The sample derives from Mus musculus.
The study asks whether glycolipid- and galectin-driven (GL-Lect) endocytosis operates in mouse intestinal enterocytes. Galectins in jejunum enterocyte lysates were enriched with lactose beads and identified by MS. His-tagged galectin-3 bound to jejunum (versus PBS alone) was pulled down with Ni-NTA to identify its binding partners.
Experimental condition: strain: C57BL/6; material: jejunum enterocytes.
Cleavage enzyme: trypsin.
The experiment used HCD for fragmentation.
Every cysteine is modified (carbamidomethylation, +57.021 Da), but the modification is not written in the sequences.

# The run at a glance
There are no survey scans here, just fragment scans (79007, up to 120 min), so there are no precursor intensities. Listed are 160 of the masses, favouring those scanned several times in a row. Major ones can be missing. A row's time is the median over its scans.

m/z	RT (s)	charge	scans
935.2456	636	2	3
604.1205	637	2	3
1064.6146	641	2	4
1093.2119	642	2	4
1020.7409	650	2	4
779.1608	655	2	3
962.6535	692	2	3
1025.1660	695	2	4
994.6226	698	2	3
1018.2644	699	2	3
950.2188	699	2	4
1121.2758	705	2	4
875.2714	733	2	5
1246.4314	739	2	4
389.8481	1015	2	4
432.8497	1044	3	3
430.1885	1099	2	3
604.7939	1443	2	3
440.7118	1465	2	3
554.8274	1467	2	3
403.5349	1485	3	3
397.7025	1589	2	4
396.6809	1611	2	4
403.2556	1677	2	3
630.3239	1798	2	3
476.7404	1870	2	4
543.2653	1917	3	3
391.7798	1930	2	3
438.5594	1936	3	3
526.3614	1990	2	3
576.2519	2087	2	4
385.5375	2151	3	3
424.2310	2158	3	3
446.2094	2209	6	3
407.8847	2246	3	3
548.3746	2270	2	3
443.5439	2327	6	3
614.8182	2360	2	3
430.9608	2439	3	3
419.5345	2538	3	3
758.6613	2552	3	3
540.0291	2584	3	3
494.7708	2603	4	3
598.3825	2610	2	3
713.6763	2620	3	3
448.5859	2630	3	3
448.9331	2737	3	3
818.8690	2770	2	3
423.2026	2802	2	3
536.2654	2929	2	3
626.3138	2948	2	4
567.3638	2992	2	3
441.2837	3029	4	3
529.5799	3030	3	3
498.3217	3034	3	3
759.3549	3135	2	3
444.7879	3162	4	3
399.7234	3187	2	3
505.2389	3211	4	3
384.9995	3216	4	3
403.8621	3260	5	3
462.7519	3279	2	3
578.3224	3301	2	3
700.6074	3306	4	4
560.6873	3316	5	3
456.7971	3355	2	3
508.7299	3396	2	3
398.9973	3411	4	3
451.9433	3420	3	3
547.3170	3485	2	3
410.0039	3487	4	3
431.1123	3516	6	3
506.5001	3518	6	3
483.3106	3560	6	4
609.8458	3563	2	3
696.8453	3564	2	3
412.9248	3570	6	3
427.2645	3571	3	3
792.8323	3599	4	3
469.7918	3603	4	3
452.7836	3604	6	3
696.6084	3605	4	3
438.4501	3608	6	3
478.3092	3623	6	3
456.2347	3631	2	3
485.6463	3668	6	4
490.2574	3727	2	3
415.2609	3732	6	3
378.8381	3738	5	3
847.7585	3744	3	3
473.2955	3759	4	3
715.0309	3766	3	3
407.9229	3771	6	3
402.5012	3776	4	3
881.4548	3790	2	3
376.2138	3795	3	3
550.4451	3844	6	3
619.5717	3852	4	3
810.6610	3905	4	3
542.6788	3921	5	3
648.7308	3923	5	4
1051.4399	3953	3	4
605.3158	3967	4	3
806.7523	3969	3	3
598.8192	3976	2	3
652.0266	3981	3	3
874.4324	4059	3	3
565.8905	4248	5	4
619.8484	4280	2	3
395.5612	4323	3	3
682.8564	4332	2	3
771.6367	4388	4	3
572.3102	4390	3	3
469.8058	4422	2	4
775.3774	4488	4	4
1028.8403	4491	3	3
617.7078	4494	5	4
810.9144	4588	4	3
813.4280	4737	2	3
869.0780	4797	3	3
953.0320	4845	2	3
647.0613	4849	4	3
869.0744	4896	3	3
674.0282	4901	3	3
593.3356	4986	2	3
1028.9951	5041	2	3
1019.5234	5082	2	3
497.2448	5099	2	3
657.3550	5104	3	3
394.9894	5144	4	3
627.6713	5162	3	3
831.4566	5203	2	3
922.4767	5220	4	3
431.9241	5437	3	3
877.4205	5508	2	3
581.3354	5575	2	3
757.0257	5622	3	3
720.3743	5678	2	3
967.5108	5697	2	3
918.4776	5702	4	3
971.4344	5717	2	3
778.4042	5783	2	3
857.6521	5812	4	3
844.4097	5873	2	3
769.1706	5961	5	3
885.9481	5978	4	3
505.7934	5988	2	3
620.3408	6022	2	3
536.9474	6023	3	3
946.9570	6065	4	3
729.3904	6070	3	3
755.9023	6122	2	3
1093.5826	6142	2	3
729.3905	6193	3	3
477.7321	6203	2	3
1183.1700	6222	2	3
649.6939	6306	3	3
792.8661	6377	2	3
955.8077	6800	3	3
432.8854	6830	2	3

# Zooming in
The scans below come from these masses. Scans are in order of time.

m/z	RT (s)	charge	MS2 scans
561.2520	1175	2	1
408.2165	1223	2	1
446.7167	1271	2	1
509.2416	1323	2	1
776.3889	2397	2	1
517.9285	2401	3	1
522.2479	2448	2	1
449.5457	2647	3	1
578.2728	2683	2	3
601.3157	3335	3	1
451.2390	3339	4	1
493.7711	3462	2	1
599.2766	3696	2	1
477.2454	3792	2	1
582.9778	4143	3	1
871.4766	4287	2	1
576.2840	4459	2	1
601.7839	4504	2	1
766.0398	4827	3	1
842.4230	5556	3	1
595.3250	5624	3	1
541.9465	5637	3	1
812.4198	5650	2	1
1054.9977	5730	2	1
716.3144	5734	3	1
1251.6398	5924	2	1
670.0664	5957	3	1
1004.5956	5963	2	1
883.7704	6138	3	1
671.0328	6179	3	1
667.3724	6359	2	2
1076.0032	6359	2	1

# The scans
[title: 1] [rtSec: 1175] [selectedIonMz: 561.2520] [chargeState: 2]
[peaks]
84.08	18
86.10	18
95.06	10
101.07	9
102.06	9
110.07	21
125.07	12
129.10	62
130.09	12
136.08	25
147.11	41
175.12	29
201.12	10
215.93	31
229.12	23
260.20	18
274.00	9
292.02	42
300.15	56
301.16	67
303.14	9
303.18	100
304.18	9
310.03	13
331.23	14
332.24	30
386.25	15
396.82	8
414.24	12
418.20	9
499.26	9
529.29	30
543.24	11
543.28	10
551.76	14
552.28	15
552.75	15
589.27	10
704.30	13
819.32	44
Top hit: unknown

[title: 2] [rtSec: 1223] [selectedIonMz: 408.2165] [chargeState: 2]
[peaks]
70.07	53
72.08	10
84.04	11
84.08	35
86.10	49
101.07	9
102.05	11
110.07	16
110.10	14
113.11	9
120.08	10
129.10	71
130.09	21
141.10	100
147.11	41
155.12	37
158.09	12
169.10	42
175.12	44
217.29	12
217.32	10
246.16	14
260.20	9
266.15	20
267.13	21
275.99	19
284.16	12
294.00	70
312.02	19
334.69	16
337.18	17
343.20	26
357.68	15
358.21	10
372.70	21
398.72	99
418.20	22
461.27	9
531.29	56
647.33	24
Top hit: (+26)-AAGESNLK, moderate, 75%
What each peak is:
a1 70.07
immonium E-H2O 84.04
immonium K-NH3 84.08
immonium L/I 86.10
immonium E 102.05
y1-H2O 129.10
y1-NH3 130.09
a2 141.10
y1 147.11
b2 169.10
y2 260.20
y4 461.27
y6 647.33

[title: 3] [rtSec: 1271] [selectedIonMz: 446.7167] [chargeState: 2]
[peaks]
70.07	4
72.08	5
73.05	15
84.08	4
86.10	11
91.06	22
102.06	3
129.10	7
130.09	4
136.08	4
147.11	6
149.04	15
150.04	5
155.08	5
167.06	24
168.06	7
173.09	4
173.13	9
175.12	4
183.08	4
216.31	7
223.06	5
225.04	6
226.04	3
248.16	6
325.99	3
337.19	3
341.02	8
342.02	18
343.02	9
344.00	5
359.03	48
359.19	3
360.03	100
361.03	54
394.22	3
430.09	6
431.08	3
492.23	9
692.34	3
Top hit: EASLDETK, strong, 90%
What each peak is:
immonium K-NH3 84.08
immonium L/I 86.10
a1 102.06
y1-H2O 129.10
y1-NH3 130.09
y1 147.11
a2 173.09
b2-H2O 183.08
y2 248.16
y3-H2O 359.19
y4 492.23
y6 692.34

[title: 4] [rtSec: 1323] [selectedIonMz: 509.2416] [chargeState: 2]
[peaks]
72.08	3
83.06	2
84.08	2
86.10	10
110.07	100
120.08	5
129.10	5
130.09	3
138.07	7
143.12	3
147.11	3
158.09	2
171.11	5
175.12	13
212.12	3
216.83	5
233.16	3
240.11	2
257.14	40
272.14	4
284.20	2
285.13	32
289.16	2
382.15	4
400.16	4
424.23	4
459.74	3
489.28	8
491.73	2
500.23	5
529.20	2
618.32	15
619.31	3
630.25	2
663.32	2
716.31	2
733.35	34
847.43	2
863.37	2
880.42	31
Top hit: HFDETVNR, very strong, 99%
What each peak is:
immonium V 72.08
immonium H 110.07
immonium F 120.08
y1-NH3 158.09
y1 175.12
a2 257.14
y2-NH3 272.14
b2 285.13
y2 289.16
b3-H2O 382.15
b3 400.16
y4 489.28
precursor-H2O 2+ 500.23
b4 529.20
y5 618.32
b5 630.25
y6-NH3 716.31
y6 733.35
y7 880.42

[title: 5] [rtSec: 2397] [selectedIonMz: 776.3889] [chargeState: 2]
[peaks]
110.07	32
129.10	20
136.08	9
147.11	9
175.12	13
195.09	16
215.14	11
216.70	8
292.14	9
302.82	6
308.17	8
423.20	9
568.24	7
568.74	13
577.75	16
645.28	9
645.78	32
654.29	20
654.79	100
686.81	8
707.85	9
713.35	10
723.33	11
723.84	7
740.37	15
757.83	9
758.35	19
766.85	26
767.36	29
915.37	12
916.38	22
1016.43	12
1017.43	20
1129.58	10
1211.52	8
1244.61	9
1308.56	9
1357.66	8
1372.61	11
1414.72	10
Top hit: HGLDTTTLHICQR, very strong, 99%
What each peak is:
immonium H 110.07
y1 175.12
b2 195.09
b3 308.17
b4 423.20
y12 2+ 707.85
y5 713.35
y9 1129.58
y10 1244.61
y12 1414.72

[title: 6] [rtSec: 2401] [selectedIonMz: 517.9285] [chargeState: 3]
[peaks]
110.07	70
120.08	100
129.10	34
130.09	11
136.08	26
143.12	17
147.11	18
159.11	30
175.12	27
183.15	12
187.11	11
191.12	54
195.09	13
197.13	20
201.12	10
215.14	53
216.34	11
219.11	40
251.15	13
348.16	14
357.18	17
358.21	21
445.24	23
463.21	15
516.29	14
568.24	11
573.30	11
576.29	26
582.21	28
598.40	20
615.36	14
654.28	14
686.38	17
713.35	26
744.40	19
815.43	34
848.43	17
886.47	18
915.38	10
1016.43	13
Same neutral mass as scan 5, at another charge and at about the same time. The peaks in common include scan 5's b2, y1 and y5.
Top hit: HGLDTTTLHICQR, strong, 90%
What each peak is:
immonium H 110.07
y1 175.12
b2 195.09
y5 2+ 357.18
y3 463.21
y4 576.29
y5 713.35
Probably mixed in: FAELQSPNK, 2+, precursor 517.27. Ions: y1 147.11, b2 219.11, b3 348.16, y3 358.21, y4 445.24, y5 573.30, y6 686.38, y7 815.43, y8 886.47

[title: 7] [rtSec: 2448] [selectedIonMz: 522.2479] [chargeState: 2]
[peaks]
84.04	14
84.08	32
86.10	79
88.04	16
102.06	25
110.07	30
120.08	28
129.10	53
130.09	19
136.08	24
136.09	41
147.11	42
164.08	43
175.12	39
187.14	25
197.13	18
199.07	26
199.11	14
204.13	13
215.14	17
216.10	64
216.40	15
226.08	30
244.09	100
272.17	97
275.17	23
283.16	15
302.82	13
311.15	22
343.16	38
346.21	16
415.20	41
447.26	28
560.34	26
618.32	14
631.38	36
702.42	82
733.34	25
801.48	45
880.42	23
Relative to scan 4, this peptide measures about 26.01 Da heavier. The peaks in common include scan 4's y1, y5, y6 and y7. Shifted by that mass: scan 4's b2 to 311.15.
Top hit: (+26)-HFDETVNR, moderate, 75%
What each peak is:
immonium E-H2O 84.04
immonium D 88.04
immonium E 102.06
immonium H 110.07
immonium F 120.08
a1 136.09
b1 164.08
y1 175.12
a2 283.16
b2 311.15
y5 618.32
y6 733.34
y7 880.42

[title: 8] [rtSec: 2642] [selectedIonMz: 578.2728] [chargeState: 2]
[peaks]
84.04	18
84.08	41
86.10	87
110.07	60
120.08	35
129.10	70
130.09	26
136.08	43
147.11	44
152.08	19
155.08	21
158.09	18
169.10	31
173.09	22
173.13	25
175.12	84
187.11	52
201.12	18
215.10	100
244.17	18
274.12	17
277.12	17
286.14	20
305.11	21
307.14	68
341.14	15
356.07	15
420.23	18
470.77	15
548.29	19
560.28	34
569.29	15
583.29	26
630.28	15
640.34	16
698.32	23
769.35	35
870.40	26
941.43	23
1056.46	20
Top hit: VDATADYICK, very strong, 99%
What each peak is:
immonium K-NH3 84.08
immonium L/I 86.10
y1-H2O 129.10
y1-NH3 130.09
immonium Y 136.08
y1 147.11
AT-H2O internal 155.08
AT internal 173.09
a2 187.11
b2 215.10
IC internal 274.12
b3 286.14
y2 307.14
y5-NH3 2+ 341.14
y3 420.23
y4 583.29
y5 698.32
y6 769.35
y7 870.40
y8 941.43
y9 1056.46

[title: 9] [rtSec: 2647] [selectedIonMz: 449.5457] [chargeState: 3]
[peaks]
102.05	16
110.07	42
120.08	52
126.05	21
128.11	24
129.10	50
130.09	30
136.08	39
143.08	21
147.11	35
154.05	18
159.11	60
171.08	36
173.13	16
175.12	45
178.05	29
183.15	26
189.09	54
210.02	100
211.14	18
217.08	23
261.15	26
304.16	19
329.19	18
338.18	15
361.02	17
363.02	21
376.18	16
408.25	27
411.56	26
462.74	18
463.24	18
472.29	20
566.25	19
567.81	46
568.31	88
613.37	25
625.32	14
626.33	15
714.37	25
Top hit: SEEEFVHIN(deam)NK, moderate, 75% / SEEEFVHINN(deam)K, very weak, 5%
The peaks do not settle the modification site.
What each peak is, taking the likeliest candidate:
immonium E 102.05
immonium H 110.07
immonium F 120.08
y1-H2O 129.10
y1-NH3 130.09
y1 147.11
a2 189.09
b2 217.08
y2 261.15
y3 376.18
y5 626.33

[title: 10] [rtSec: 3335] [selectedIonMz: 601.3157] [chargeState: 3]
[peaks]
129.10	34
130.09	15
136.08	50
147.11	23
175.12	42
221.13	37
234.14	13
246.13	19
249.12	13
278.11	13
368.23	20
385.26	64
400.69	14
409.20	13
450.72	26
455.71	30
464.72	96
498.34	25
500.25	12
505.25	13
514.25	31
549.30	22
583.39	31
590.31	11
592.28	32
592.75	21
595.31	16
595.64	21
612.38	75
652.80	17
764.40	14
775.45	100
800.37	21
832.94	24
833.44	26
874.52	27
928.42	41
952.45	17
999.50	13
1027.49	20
Top hit: HTRFEEQVYNIPIR, very strong, 99%
What each peak is:
immonium Y 136.08
y1 175.12
YN internal 278.11
y3-NH3 368.23
y3 385.26
b6 2+ 400.69
b7-H2O 2+ 455.71
b7 2+ 464.72
y4 498.34
b8-H2O 2+ 505.25
b8 2+ 514.25
precursor-H2O 3+ 595.31
precursor-NH3 3+ 595.64
y5 612.38
b10 2+ 652.80
y6 775.45
b6 800.37
y13 2+ 832.94
y13 2+ 13C 833.44
y7 874.52
b7 928.42
a8 999.50
b8 1027.49

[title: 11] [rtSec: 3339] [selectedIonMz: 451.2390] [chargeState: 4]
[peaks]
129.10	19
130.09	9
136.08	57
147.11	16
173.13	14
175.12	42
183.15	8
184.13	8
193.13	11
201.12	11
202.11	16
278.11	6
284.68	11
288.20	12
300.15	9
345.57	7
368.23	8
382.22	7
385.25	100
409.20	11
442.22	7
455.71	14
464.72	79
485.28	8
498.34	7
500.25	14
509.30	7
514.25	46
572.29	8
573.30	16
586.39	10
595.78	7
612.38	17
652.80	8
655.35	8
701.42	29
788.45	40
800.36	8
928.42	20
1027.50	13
Same neutral mass as scan 10, in a different charge state and at about the same time. The peaks in common include scan 10's b7 2+, b8, b8 2+, b10 2+, y1, y3, y4 and y5.
Top hit: HTRFEEQVYNIPIR, very strong, 99%
What each peak is:
immonium Y 136.08
y1 175.12
y3 2+ 193.13
YN internal 278.11
y2 288.20
y3-NH3 368.23
y3 385.25
b7-H2O 2+ 455.71
b7 2+ 464.72
y4 498.34
b8 2+ 514.25
b9 2+ 595.78
y5 612.38
b10 2+ 652.80
b6 800.36
b7 928.42
b8 1027.50

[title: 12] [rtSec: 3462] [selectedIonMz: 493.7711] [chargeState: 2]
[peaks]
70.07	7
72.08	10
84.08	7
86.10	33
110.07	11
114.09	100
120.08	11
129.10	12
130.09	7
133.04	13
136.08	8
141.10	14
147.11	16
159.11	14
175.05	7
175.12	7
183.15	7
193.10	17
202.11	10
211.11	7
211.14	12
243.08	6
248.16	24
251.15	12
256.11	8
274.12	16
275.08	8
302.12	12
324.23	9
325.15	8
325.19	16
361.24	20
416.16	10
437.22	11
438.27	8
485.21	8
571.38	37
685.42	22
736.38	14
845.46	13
Top hit: (ac)-VCNPIITK, strong, 85%
What each peak is:
immonium P 70.07
immonium V 72.08
immonium K-NH3 84.08
immonium L/I 86.10
a1 114.09
y1-H2O 129.10
y1-NH3 130.09
immonium C(cam) 133.04
y1 147.11
PI-CO internal 183.15
PI internal 211.14
y2 248.16
a2 274.12
CN internal 275.08
b2 302.12
PII internal 324.23
NPI internal 325.19
y3 361.24
b3 416.16
NPII internal 438.27
y5 571.38
y6 685.42
y7 845.46

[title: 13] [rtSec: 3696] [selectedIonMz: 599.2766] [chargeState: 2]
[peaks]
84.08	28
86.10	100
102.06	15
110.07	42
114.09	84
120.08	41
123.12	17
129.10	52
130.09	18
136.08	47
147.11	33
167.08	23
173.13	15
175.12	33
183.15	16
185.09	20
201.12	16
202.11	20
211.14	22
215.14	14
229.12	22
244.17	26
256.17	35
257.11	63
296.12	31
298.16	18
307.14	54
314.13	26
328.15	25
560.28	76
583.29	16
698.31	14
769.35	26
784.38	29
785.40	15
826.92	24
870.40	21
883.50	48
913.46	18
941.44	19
Against scan 8, this peptide measures about 42.01 Da heavier. Recurring here: scan 8's y1, y2, y4, y5, y6, y7 and y8. Shifted by that mass: that scan's b2 to 257.11, b3 to 328.15.
Top hit: (ac)-VDATADYICK, strong, 85%
What each peak is:
immonium K-NH3 84.08
immonium L/I 86.10
a1 114.09
y1-H2O 129.10
y1-NH3 130.09
immonium Y 136.08
y1 147.11
a2 229.12
b2 257.11
y2 307.14
b3 328.15
y4 583.29
y5 698.31
y6 769.35
y7 870.40
y8 941.44

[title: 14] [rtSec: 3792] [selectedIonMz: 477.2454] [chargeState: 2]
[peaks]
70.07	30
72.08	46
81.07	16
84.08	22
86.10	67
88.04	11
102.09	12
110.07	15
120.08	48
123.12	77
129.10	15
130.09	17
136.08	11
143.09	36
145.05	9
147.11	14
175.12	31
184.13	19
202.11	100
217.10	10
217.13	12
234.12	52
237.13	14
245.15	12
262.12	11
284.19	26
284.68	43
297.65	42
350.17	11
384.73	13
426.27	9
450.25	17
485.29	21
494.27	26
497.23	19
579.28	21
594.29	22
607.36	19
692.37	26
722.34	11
Top hit: NFLEFQR, strong, 95%
What each peak is:
immonium L/I 86.10
immonium F 120.08
y1 175.12
a2 234.12
b2 262.12
y3 450.25
y4 579.28
y5 692.37

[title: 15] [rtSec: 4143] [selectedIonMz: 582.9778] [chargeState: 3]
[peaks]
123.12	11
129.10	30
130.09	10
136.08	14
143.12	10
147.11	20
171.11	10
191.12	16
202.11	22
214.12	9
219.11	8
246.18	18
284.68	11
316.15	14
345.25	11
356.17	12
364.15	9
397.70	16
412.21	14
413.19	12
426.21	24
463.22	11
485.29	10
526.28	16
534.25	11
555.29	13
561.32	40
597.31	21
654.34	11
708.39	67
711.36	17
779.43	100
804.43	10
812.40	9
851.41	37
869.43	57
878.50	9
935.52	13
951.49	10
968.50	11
Top hit: AFHGLAGGTGVAFSEVVK, very strong, 99%
What each peak is:
y1-H2O 129.10
y1-NH3 130.09
GL-CO internal 143.12
y1 147.11
GL internal 171.11
a2 191.12
b2 219.11
y2 246.18
SEV internal 316.15
y3 345.25
b3 356.17
FSE internal 364.15
b9-H2O 2+ 397.70
b4 413.19
b10-H2O 2+ 426.21
FSEV internal 463.22
b5 526.28
y5 561.32
b6 597.31
b7 654.34
y6 708.39
b8 711.36
y7 779.43
b9 812.40
b10-H2O 851.41
b10 869.43
y8 878.50
y9 935.52
b11 968.50

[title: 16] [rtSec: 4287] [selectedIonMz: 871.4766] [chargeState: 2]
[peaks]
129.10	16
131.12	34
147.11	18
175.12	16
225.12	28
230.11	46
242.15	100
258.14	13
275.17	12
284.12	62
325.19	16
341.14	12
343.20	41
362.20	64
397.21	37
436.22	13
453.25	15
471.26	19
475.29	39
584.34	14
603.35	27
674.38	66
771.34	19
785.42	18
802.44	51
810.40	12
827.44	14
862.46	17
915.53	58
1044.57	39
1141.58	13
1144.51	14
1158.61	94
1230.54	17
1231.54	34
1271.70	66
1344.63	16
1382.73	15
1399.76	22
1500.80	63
Top hit: LQTQLNELQAQLSQK, very strong, 99%
What each peak is:
y1-H2O 129.10
y1 147.11
b2-NH3 225.12
QT internal 230.11
b2 242.15
y2-NH3 258.14
y2 275.17
b3-H2O 325.19
b3 343.20
y3 362.20
b4-H2O 453.25
b4 471.26
y4 475.29
b5 584.34
y5 603.35
y6 674.38
y7-NH3 785.42
y7 802.44
b7-NH3 810.40
y8 915.53
y9 1044.57
y10-NH3 1141.58
y10 1158.61
y11 1271.70
y12-NH3 1382.73
y12 1399.76
y13 1500.80

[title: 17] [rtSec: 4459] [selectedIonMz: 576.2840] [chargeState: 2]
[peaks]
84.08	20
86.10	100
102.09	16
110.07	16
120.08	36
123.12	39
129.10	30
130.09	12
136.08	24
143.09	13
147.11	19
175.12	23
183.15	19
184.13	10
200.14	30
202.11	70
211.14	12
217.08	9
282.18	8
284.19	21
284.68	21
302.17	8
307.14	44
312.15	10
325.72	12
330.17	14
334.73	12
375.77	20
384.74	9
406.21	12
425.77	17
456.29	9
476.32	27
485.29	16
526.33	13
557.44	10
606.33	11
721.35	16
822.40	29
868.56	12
Top hit: (fo)-STLTDSLVCK, moderate, 65% / S(fo)TLTDSLVCK, very weak, 20%
The peaks do not settle the modification site.
What each peak is, taking the likeliest candidate:
immonium K-NH3 84.08
immonium L/I 86.10
y1-H2O 129.10
y1-NH3 130.09
y1 147.11
b2 217.08
a3 302.17
y2 307.14
b3-H2O 312.15
b3 330.17
y3 406.21
y5 606.33
y6 721.35
y7 822.40

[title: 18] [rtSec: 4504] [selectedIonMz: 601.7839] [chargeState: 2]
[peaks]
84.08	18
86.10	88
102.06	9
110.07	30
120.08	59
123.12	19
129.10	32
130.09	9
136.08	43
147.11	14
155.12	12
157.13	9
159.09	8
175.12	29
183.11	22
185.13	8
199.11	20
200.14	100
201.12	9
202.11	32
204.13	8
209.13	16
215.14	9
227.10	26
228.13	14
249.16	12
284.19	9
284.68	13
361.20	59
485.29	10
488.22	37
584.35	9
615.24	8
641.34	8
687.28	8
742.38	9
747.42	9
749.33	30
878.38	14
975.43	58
Top hit: NLPESWDWR, very strong, 99%
What each peak is:
immonium L/I 86.10
immonium E 102.06
immonium W 159.09
y1 175.12
PE-CO internal 199.11
a2 200.14
PE internal 227.10
b2 228.13
y2 361.20
y7 2+ 488.22
PESWD internal 615.24
y5 749.33
y6 878.38
y7 975.43

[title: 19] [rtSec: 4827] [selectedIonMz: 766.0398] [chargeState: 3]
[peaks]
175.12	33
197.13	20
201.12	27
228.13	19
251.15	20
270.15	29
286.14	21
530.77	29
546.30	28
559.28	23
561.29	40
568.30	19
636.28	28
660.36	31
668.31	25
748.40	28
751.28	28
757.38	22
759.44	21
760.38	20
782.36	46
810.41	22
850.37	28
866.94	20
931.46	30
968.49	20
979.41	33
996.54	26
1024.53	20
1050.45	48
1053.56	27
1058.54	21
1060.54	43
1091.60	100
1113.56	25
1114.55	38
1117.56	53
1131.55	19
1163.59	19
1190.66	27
Top hit: IMM(diox)FIGGPATQGPGM(ox)VVGDELK, very weak, 20% / IM(diox)MFIGGPATQGPGM(ox)VVGDELK, very weak, 10%
The peaks do not settle the modification site.
What each peak is, taking the likeliest candidate:
IGG internal 228.13
PAT internal 270.15
y10 2+ 530.77
y11 2+ 559.28
y5 561.29
y6 660.36
b5 668.31
y7 759.44
b7 782.36
y10-CH4SO 996.54
y11-CH4SO 1053.56
y10 1060.54
y11 1117.56

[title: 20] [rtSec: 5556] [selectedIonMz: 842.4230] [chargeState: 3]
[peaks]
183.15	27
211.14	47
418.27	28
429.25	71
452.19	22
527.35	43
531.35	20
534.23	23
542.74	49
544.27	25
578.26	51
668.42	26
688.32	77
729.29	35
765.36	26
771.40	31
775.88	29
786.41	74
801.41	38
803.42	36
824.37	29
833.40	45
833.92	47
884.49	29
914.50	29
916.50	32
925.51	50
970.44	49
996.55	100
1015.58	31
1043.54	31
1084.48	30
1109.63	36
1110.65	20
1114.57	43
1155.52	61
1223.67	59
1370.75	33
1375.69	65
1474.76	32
Top hit: (ac)-SNAHYNLQNAFNLAEQHLGLTK, weak, 45%
What each peak is:
y4 418.27
b4 452.19
y5 531.35
b9-NH3 2+ 534.23
b9 2+ 542.74
b10 2+ 578.26
y6 668.42
b6 729.29
b13 2+ 765.36
b7-H2O 824.37
y15-NH3 2+ 833.92
y8 925.51
b8 970.44
y9 996.55
b9 1084.48
y10 1109.63
b10 1155.52
y11 1223.67
y12 1370.75

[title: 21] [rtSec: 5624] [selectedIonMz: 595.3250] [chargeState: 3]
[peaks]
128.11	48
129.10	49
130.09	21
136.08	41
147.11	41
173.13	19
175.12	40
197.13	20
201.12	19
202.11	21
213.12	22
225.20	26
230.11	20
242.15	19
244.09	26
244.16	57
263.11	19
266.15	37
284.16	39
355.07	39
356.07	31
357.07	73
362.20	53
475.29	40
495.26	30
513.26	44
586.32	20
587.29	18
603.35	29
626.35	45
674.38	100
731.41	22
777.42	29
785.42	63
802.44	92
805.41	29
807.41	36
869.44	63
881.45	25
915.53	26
Compared with scan 16, the neutral mass is about 42.01 Da heavier. The peaks in common include that scan's y1, y3, y4, y5, y6, y7 and y8. Moved by the same mass: that scan's b2 to 284.16, b4 to 513.26, b5 to 626.35.
Top hit: (ac)-LQTQLNELQAQLSQK, strong, 90%
What each peak is:
a1 128.11
y1-H2O 129.10
y1-NH3 130.09
y1 147.11
LS-CO internal 173.13
LS internal 201.12
QT internal 230.11
QL internal 242.15
NE internal 244.09
b2-H2O 266.15
b2 284.16
y3 362.20
y4 475.29
b4-H2O 495.26
b4 513.26
y5-NH3 586.32
y5 603.35
b5 626.35
y6 674.38
y7-NH3 785.42
y7 802.44
b7 869.44
y8 915.53

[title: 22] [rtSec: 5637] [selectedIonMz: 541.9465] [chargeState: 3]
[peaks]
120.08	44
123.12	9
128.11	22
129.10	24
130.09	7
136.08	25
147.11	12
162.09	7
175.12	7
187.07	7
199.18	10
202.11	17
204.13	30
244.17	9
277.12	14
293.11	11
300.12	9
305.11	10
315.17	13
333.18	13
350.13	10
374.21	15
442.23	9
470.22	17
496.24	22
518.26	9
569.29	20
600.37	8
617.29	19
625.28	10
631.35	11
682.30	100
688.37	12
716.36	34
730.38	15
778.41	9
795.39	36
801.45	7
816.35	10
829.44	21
Top hit: VPSDGLFLIGEYEGK, very strong, 99%
What each peak is:
immonium F 120.08
y1-H2O 129.10
y1-NH3 130.09
immonium Y 136.08
y1 147.11
GE internal 187.07
y2 204.13
EY internal 293.11
PSD internal 300.12
y3-H2O 315.17
y3 333.18
GEY internal 350.13
PSDGL internal 470.22
y4 496.24
b6 569.29
PSDGLF internal 617.29
y5 625.28
y6 682.30
a7 688.37
b7 716.36
y7 795.39
a8 801.45
b8 829.44

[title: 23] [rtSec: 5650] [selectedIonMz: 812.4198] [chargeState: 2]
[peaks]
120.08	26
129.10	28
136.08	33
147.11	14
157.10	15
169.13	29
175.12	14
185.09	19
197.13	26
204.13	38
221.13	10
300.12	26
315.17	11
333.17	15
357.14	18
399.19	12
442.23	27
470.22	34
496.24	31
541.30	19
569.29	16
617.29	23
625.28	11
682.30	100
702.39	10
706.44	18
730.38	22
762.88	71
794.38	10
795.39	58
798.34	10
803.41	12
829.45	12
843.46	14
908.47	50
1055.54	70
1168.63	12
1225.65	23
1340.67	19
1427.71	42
Same neutral mass as scan 22, in a different charge state and at about the same time. Recurring here: that scan's b8, y1, y2, y3, y4, y5, y6 and y7.
Top hit: VPSDGLFLIGEYEGK, very strong, 99%
What each peak is:
immonium F 120.08
y1-H2O 129.10
immonium Y 136.08
y1 147.11
PS-CO internal 157.10
a2 169.13
PS internal 185.09
b2 197.13
y2 204.13
PSD internal 300.12
y3-H2O 315.17
y3 333.17
PSDG internal 357.14
b4 399.19
PSDGL internal 470.22
y4 496.24
a6 541.30
b6 569.29
PSDGLF internal 617.29
y5 625.28
y6 682.30
y14 2+ 762.88
y7 795.39
precursor-H2O 2+ 803.41
b8 829.45
y8 908.47
y9 1055.54
y10 1168.63
y11 1225.65
y12 1340.67
y13 1427.71

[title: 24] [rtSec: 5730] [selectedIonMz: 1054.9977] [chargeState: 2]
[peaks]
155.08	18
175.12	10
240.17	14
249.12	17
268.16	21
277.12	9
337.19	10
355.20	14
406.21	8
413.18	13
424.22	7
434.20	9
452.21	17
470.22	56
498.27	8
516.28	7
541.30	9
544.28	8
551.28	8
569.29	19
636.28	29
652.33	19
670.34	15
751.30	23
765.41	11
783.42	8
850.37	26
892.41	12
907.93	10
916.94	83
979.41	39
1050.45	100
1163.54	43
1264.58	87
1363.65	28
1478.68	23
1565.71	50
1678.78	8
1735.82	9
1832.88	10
Top hit: EFPGLSDVTIAEVDCTAER, very strong, 99%
What each peak is:
PG internal 155.08
y1 175.12
a2 249.12
PGL internal 268.16
b2 277.12
PGLS internal 355.20
b4-H2O 413.18
PGLSD internal 470.22
a5 516.28
b5 544.28
PGLSDV internal 569.29
y5 636.28
y6 751.30
y7 850.37
y17-H2O 2+ 907.93
y17 2+ 916.94
y8 979.41
y9 1050.45
y10 1163.54
y11 1264.58
y12 1363.65
y13 1478.68
y14 1565.71
y15 1678.78
y16 1735.82
y17 1832.88

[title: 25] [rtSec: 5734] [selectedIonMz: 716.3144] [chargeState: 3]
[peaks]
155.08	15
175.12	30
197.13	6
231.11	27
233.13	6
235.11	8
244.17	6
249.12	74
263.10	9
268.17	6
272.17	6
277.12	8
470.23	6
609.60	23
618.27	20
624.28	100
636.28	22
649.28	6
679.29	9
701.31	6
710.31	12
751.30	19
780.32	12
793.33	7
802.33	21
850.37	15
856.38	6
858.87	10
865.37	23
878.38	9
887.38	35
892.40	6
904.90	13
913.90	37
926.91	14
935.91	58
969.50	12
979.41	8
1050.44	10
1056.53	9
Compared with scan 24, this peptide measures about 37.94 Da heavier. The peaks in common include that scan's b2, y1, y5, y6, y7, y8 and y9. Shifted by that mass, divided by the ion's charge: scan 24's y17 2+ to 935.91.
Top hit: EFPGLSDVTIAEVDCTAER and a calcium ion in place of two protons (+37.947 Da), position not fixed by the fragments, strong, 90%
What each peak is:
PG internal 155.08
y1 175.12
a2 249.12
PGL internal 268.17
b2 277.12
y5-H2O 618.27
y11-NH3 2+ 624.28
y5 636.28
precursor-H2O 3+ 710.31
y6 751.30
y14-H2O 2+ 793.33
y14 2+ 802.33
y7 850.37
y15 2+ 858.87
y16-H2O 2+ 878.38
y16 2+ 887.38
y17-H2O 2+ 926.91
y17 2+ 935.91
y8 979.41
y9 1050.44

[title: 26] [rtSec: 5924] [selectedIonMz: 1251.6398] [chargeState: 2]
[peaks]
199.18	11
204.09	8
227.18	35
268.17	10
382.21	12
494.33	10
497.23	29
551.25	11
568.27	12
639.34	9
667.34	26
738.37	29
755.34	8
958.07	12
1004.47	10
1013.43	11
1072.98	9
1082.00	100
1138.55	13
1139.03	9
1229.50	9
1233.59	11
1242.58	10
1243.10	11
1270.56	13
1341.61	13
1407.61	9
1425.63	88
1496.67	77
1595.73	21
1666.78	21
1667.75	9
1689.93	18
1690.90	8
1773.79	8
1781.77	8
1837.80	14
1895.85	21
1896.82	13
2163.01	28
Top hit: ILIPGINDAVAPVTDEEHALYDH, strong, 90%
What each peak is:
a2 199.18
b2 227.18
IPG internal 268.17
PGIN internal 382.21
b5 494.33
PGIND internal 497.23
PGINDA internal 568.27
y6 755.34
y8 1013.43
y20-H2O 2+ 1072.98
y20 2+ 1082.00
y21 2+ 1138.55
y10 1229.50
precursor-NH3 2+ 1243.10
y12-H2O 1407.61
y12 1425.63
y13 1496.67
y14 1595.73
y15 1666.78
y17 1895.85
y20 2163.01

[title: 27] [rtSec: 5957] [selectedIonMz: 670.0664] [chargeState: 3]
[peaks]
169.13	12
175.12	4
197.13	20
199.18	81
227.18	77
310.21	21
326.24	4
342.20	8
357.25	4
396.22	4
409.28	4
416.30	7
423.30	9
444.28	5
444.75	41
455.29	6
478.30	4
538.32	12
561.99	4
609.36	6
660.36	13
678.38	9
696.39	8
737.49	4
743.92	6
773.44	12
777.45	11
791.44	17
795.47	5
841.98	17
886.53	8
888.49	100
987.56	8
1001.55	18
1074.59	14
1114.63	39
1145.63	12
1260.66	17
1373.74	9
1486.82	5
Top hit: LIVPVLLDASVPPYDKIR, very strong, 99%
What each peak is:
VP-CO internal 169.13
y1 175.12
VP internal 197.13
a2 199.18
b2 227.18
IVP internal 310.21
b3 326.24
LLD internal 342.20
y6 2+ 396.22
IVPV internal 409.28
y3 416.30
b4 423.30
y7 2+ 444.75
PVLLD internal 538.32
PVLLDA internal 609.36
y13 2+ 743.92
y6 791.44
y15 2+ 841.98
y7 888.49
y8 987.56
y9 1074.59
y10 1145.63
y11 1260.66
y12 1373.74
y13 1486.82
Probably mixed in: IILDLISESPIK, 2+, precursor 670.91. Ions: y3 357.25, y4 444.28, b4 455.29, y6 660.36, y7 773.44, y8 886.53, y9 1001.55, y10 1114.63

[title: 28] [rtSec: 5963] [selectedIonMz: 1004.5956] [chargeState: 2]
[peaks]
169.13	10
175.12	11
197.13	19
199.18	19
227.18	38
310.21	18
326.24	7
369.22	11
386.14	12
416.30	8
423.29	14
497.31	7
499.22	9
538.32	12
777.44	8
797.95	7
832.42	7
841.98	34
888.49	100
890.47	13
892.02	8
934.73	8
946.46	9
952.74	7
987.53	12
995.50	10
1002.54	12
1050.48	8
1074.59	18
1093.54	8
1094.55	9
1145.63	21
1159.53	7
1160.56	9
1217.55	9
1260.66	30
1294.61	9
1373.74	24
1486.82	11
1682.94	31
The same neutral mass as scan 27, at another charge and at about the same time. The peaks in common include scan 27's y3, y7, y9, y10, y11, y12, y13 and y15 2+.
Top hit: LIVPVLLDASVPPYDKIR, very strong, 99%
What each peak is:
VP-CO internal 169.13
y1 175.12
VP internal 197.13
a2 199.18
b2 227.18
IVP internal 310.21
b3 326.24
y3 416.30
b4 423.29
PVLLD internal 538.32
y15 2+ 841.98
y7 888.49
y9 1074.59
y10 1145.63
y11 1260.66
y12 1373.74
y13 1486.82
y15 1682.94

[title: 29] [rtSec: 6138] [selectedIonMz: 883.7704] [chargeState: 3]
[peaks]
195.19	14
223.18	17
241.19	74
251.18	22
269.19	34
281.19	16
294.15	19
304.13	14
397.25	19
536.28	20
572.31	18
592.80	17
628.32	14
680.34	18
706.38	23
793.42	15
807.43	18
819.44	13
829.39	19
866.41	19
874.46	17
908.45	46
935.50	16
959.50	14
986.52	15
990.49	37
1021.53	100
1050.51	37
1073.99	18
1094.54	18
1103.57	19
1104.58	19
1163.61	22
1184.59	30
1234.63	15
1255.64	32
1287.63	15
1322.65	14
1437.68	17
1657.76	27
Top hit: (ac)-AATTGHVIDIYACALDQTGLLEM(ox)K, very weak, 35%
What each peak is:
y2 294.15
y4 536.28
b11 2+ 592.80
b12 2+ 628.32
b7 680.34
y6 706.38
b8 793.42
y7 807.43
b9 908.45
y8 935.50
y9-CH4SO 986.52
b10 1021.53
y9 1050.51
y19-H2O 2+ 1094.54
y10 1163.61
b11 1184.59
y11 1234.63
b12 1255.64

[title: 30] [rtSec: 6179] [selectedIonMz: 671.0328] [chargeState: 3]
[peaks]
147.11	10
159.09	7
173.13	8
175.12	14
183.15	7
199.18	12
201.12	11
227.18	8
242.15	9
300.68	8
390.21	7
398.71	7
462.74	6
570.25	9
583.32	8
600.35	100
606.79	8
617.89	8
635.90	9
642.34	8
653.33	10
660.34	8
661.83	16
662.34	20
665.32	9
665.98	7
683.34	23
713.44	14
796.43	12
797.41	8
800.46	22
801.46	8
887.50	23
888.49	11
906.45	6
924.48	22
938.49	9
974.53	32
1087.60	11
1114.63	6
Top hit: GPSAAADILQLSSSLPLQSR, very strong, 99%
What each peak is:
LS-CO internal 173.13
y1 175.12
IL-CO internal 199.18
LS internal 201.12
IL internal 227.18
LQ internal 242.15
y5 2+ 300.68
y3 390.21
b7 570.25
y5-NH3 583.32
y5 600.35
b8-H2O 665.32
b8 683.34
y6 713.44
b9 796.43
y7 800.46
y8 887.50
b10-H2O 906.45
b10 924.48
y9 974.53
y10 1087.60

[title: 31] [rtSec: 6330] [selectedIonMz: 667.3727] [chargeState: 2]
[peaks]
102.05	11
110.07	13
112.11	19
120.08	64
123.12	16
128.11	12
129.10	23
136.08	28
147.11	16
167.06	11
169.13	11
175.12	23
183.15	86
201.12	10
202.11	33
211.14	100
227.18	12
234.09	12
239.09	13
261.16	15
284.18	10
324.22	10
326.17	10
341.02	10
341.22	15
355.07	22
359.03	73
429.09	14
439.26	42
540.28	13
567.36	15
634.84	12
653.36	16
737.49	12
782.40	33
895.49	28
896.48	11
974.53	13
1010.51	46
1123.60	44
Top hit: (+26)-LALDIEITTYR, strong, 85%
What each peak is:
immonium E 102.05
a1 112.11
immonium Y 136.08
y1 175.12
a2 183.15
b2 211.14
b3 324.22
b4 439.26
y4 540.28
y5 653.36
y6 782.40
y7 895.49
y8 1010.51
y9 1123.60

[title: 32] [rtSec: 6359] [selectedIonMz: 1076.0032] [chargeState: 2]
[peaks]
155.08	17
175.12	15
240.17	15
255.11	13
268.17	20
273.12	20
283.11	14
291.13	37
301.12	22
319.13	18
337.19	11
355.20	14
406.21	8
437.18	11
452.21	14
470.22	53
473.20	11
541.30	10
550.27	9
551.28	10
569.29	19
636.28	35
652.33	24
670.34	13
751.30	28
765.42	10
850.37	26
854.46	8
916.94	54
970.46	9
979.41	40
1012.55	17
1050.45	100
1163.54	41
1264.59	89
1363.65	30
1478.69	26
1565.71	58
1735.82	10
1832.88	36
Relative to scan 24, this peptide measures about 42.01 Da heavier. The peaks in common include scan 24's y10, y11, y12, y13, y14, y16, y17 and y17 2+. Shifted by that mass: that scan's b2 to 319.13.
Top hit: (ac)-EFPGLSDVTIAEVDCTAER, moderate, 75%
What each peak is:
PG internal 155.08
y1 175.12
PGL internal 268.17
a2 291.13
b2-H2O 301.12
b2 319.13
PGLS internal 355.20
PGLSD internal 470.22
b4 473.20
PGLSDV internal 569.29
y5 636.28
y6 751.30
y7 850.37
y17 2+ 916.94
b9-H2O 970.46
y8 979.41
y9 1050.45
y10 1163.54
y11 1264.59
y12 1363.65
y13 1478.69
y14 1565.71
y16 1735.82
y17 1832.88

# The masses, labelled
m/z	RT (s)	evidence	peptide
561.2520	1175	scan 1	no label
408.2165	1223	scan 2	(+26)-AAGESNLK (uncertain)
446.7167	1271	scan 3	EASLDETK
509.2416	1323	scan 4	HFDETVNR
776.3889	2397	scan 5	HGLDTTTLHICQR
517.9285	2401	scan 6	HGLDTTTLHICQR
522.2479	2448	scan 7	(+26)-HFDETVNR (uncertain)
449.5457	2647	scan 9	SEEEFVHIN(deam)NK (site uncertain)
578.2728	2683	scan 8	VDATADYICK
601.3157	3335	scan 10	HTRFEEQVYNIPIR
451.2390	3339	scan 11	HTRFEEQVYNIPIR
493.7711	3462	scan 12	(ac)-VCNPIITK
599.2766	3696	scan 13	(ac)-VDATADYICK
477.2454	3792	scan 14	NFLEFQR
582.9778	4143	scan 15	AFHGLAGGTGVAFSEVVK
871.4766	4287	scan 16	LQTQLNELQAQLSQK
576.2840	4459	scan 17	(fo)-STLTDSLVCK (site uncertain)
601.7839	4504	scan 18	NLPESWDWR
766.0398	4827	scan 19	IMM(diox)FIGGPATQGPGM(ox)VVGDELK (only a guess)
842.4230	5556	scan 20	(ac)-SNAHYNLQNAFNLAEQHLGLTK (only a guess)
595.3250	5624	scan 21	(ac)-LQTQLNELQAQLSQK
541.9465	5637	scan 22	VPSDGLFLIGEYEGK
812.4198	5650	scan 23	VPSDGLFLIGEYEGK
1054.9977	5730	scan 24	EFPGLSDVTIAEVDCTAER
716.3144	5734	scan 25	EFPGLSDVTIAEVDCTAER, carrying a calcium ion in place of two protons (+37.947 Da) at an undetermined site
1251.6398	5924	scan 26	ILIPGINDAVAPVTDEEHALYDH
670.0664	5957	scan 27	LIVPVLLDASVPPYDKIR
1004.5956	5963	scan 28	LIVPVLLDASVPPYDKIR
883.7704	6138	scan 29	(ac)-AATTGHVIDIYACALDQTGLLEM(ox)K (only a guess)
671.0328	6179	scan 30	GPSAAADILQLSSSLPLQSR
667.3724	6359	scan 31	(+26)-LALDIEITTYR
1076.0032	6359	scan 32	(ac)-EFPGLSDVTIAEVDCTAER (uncertain)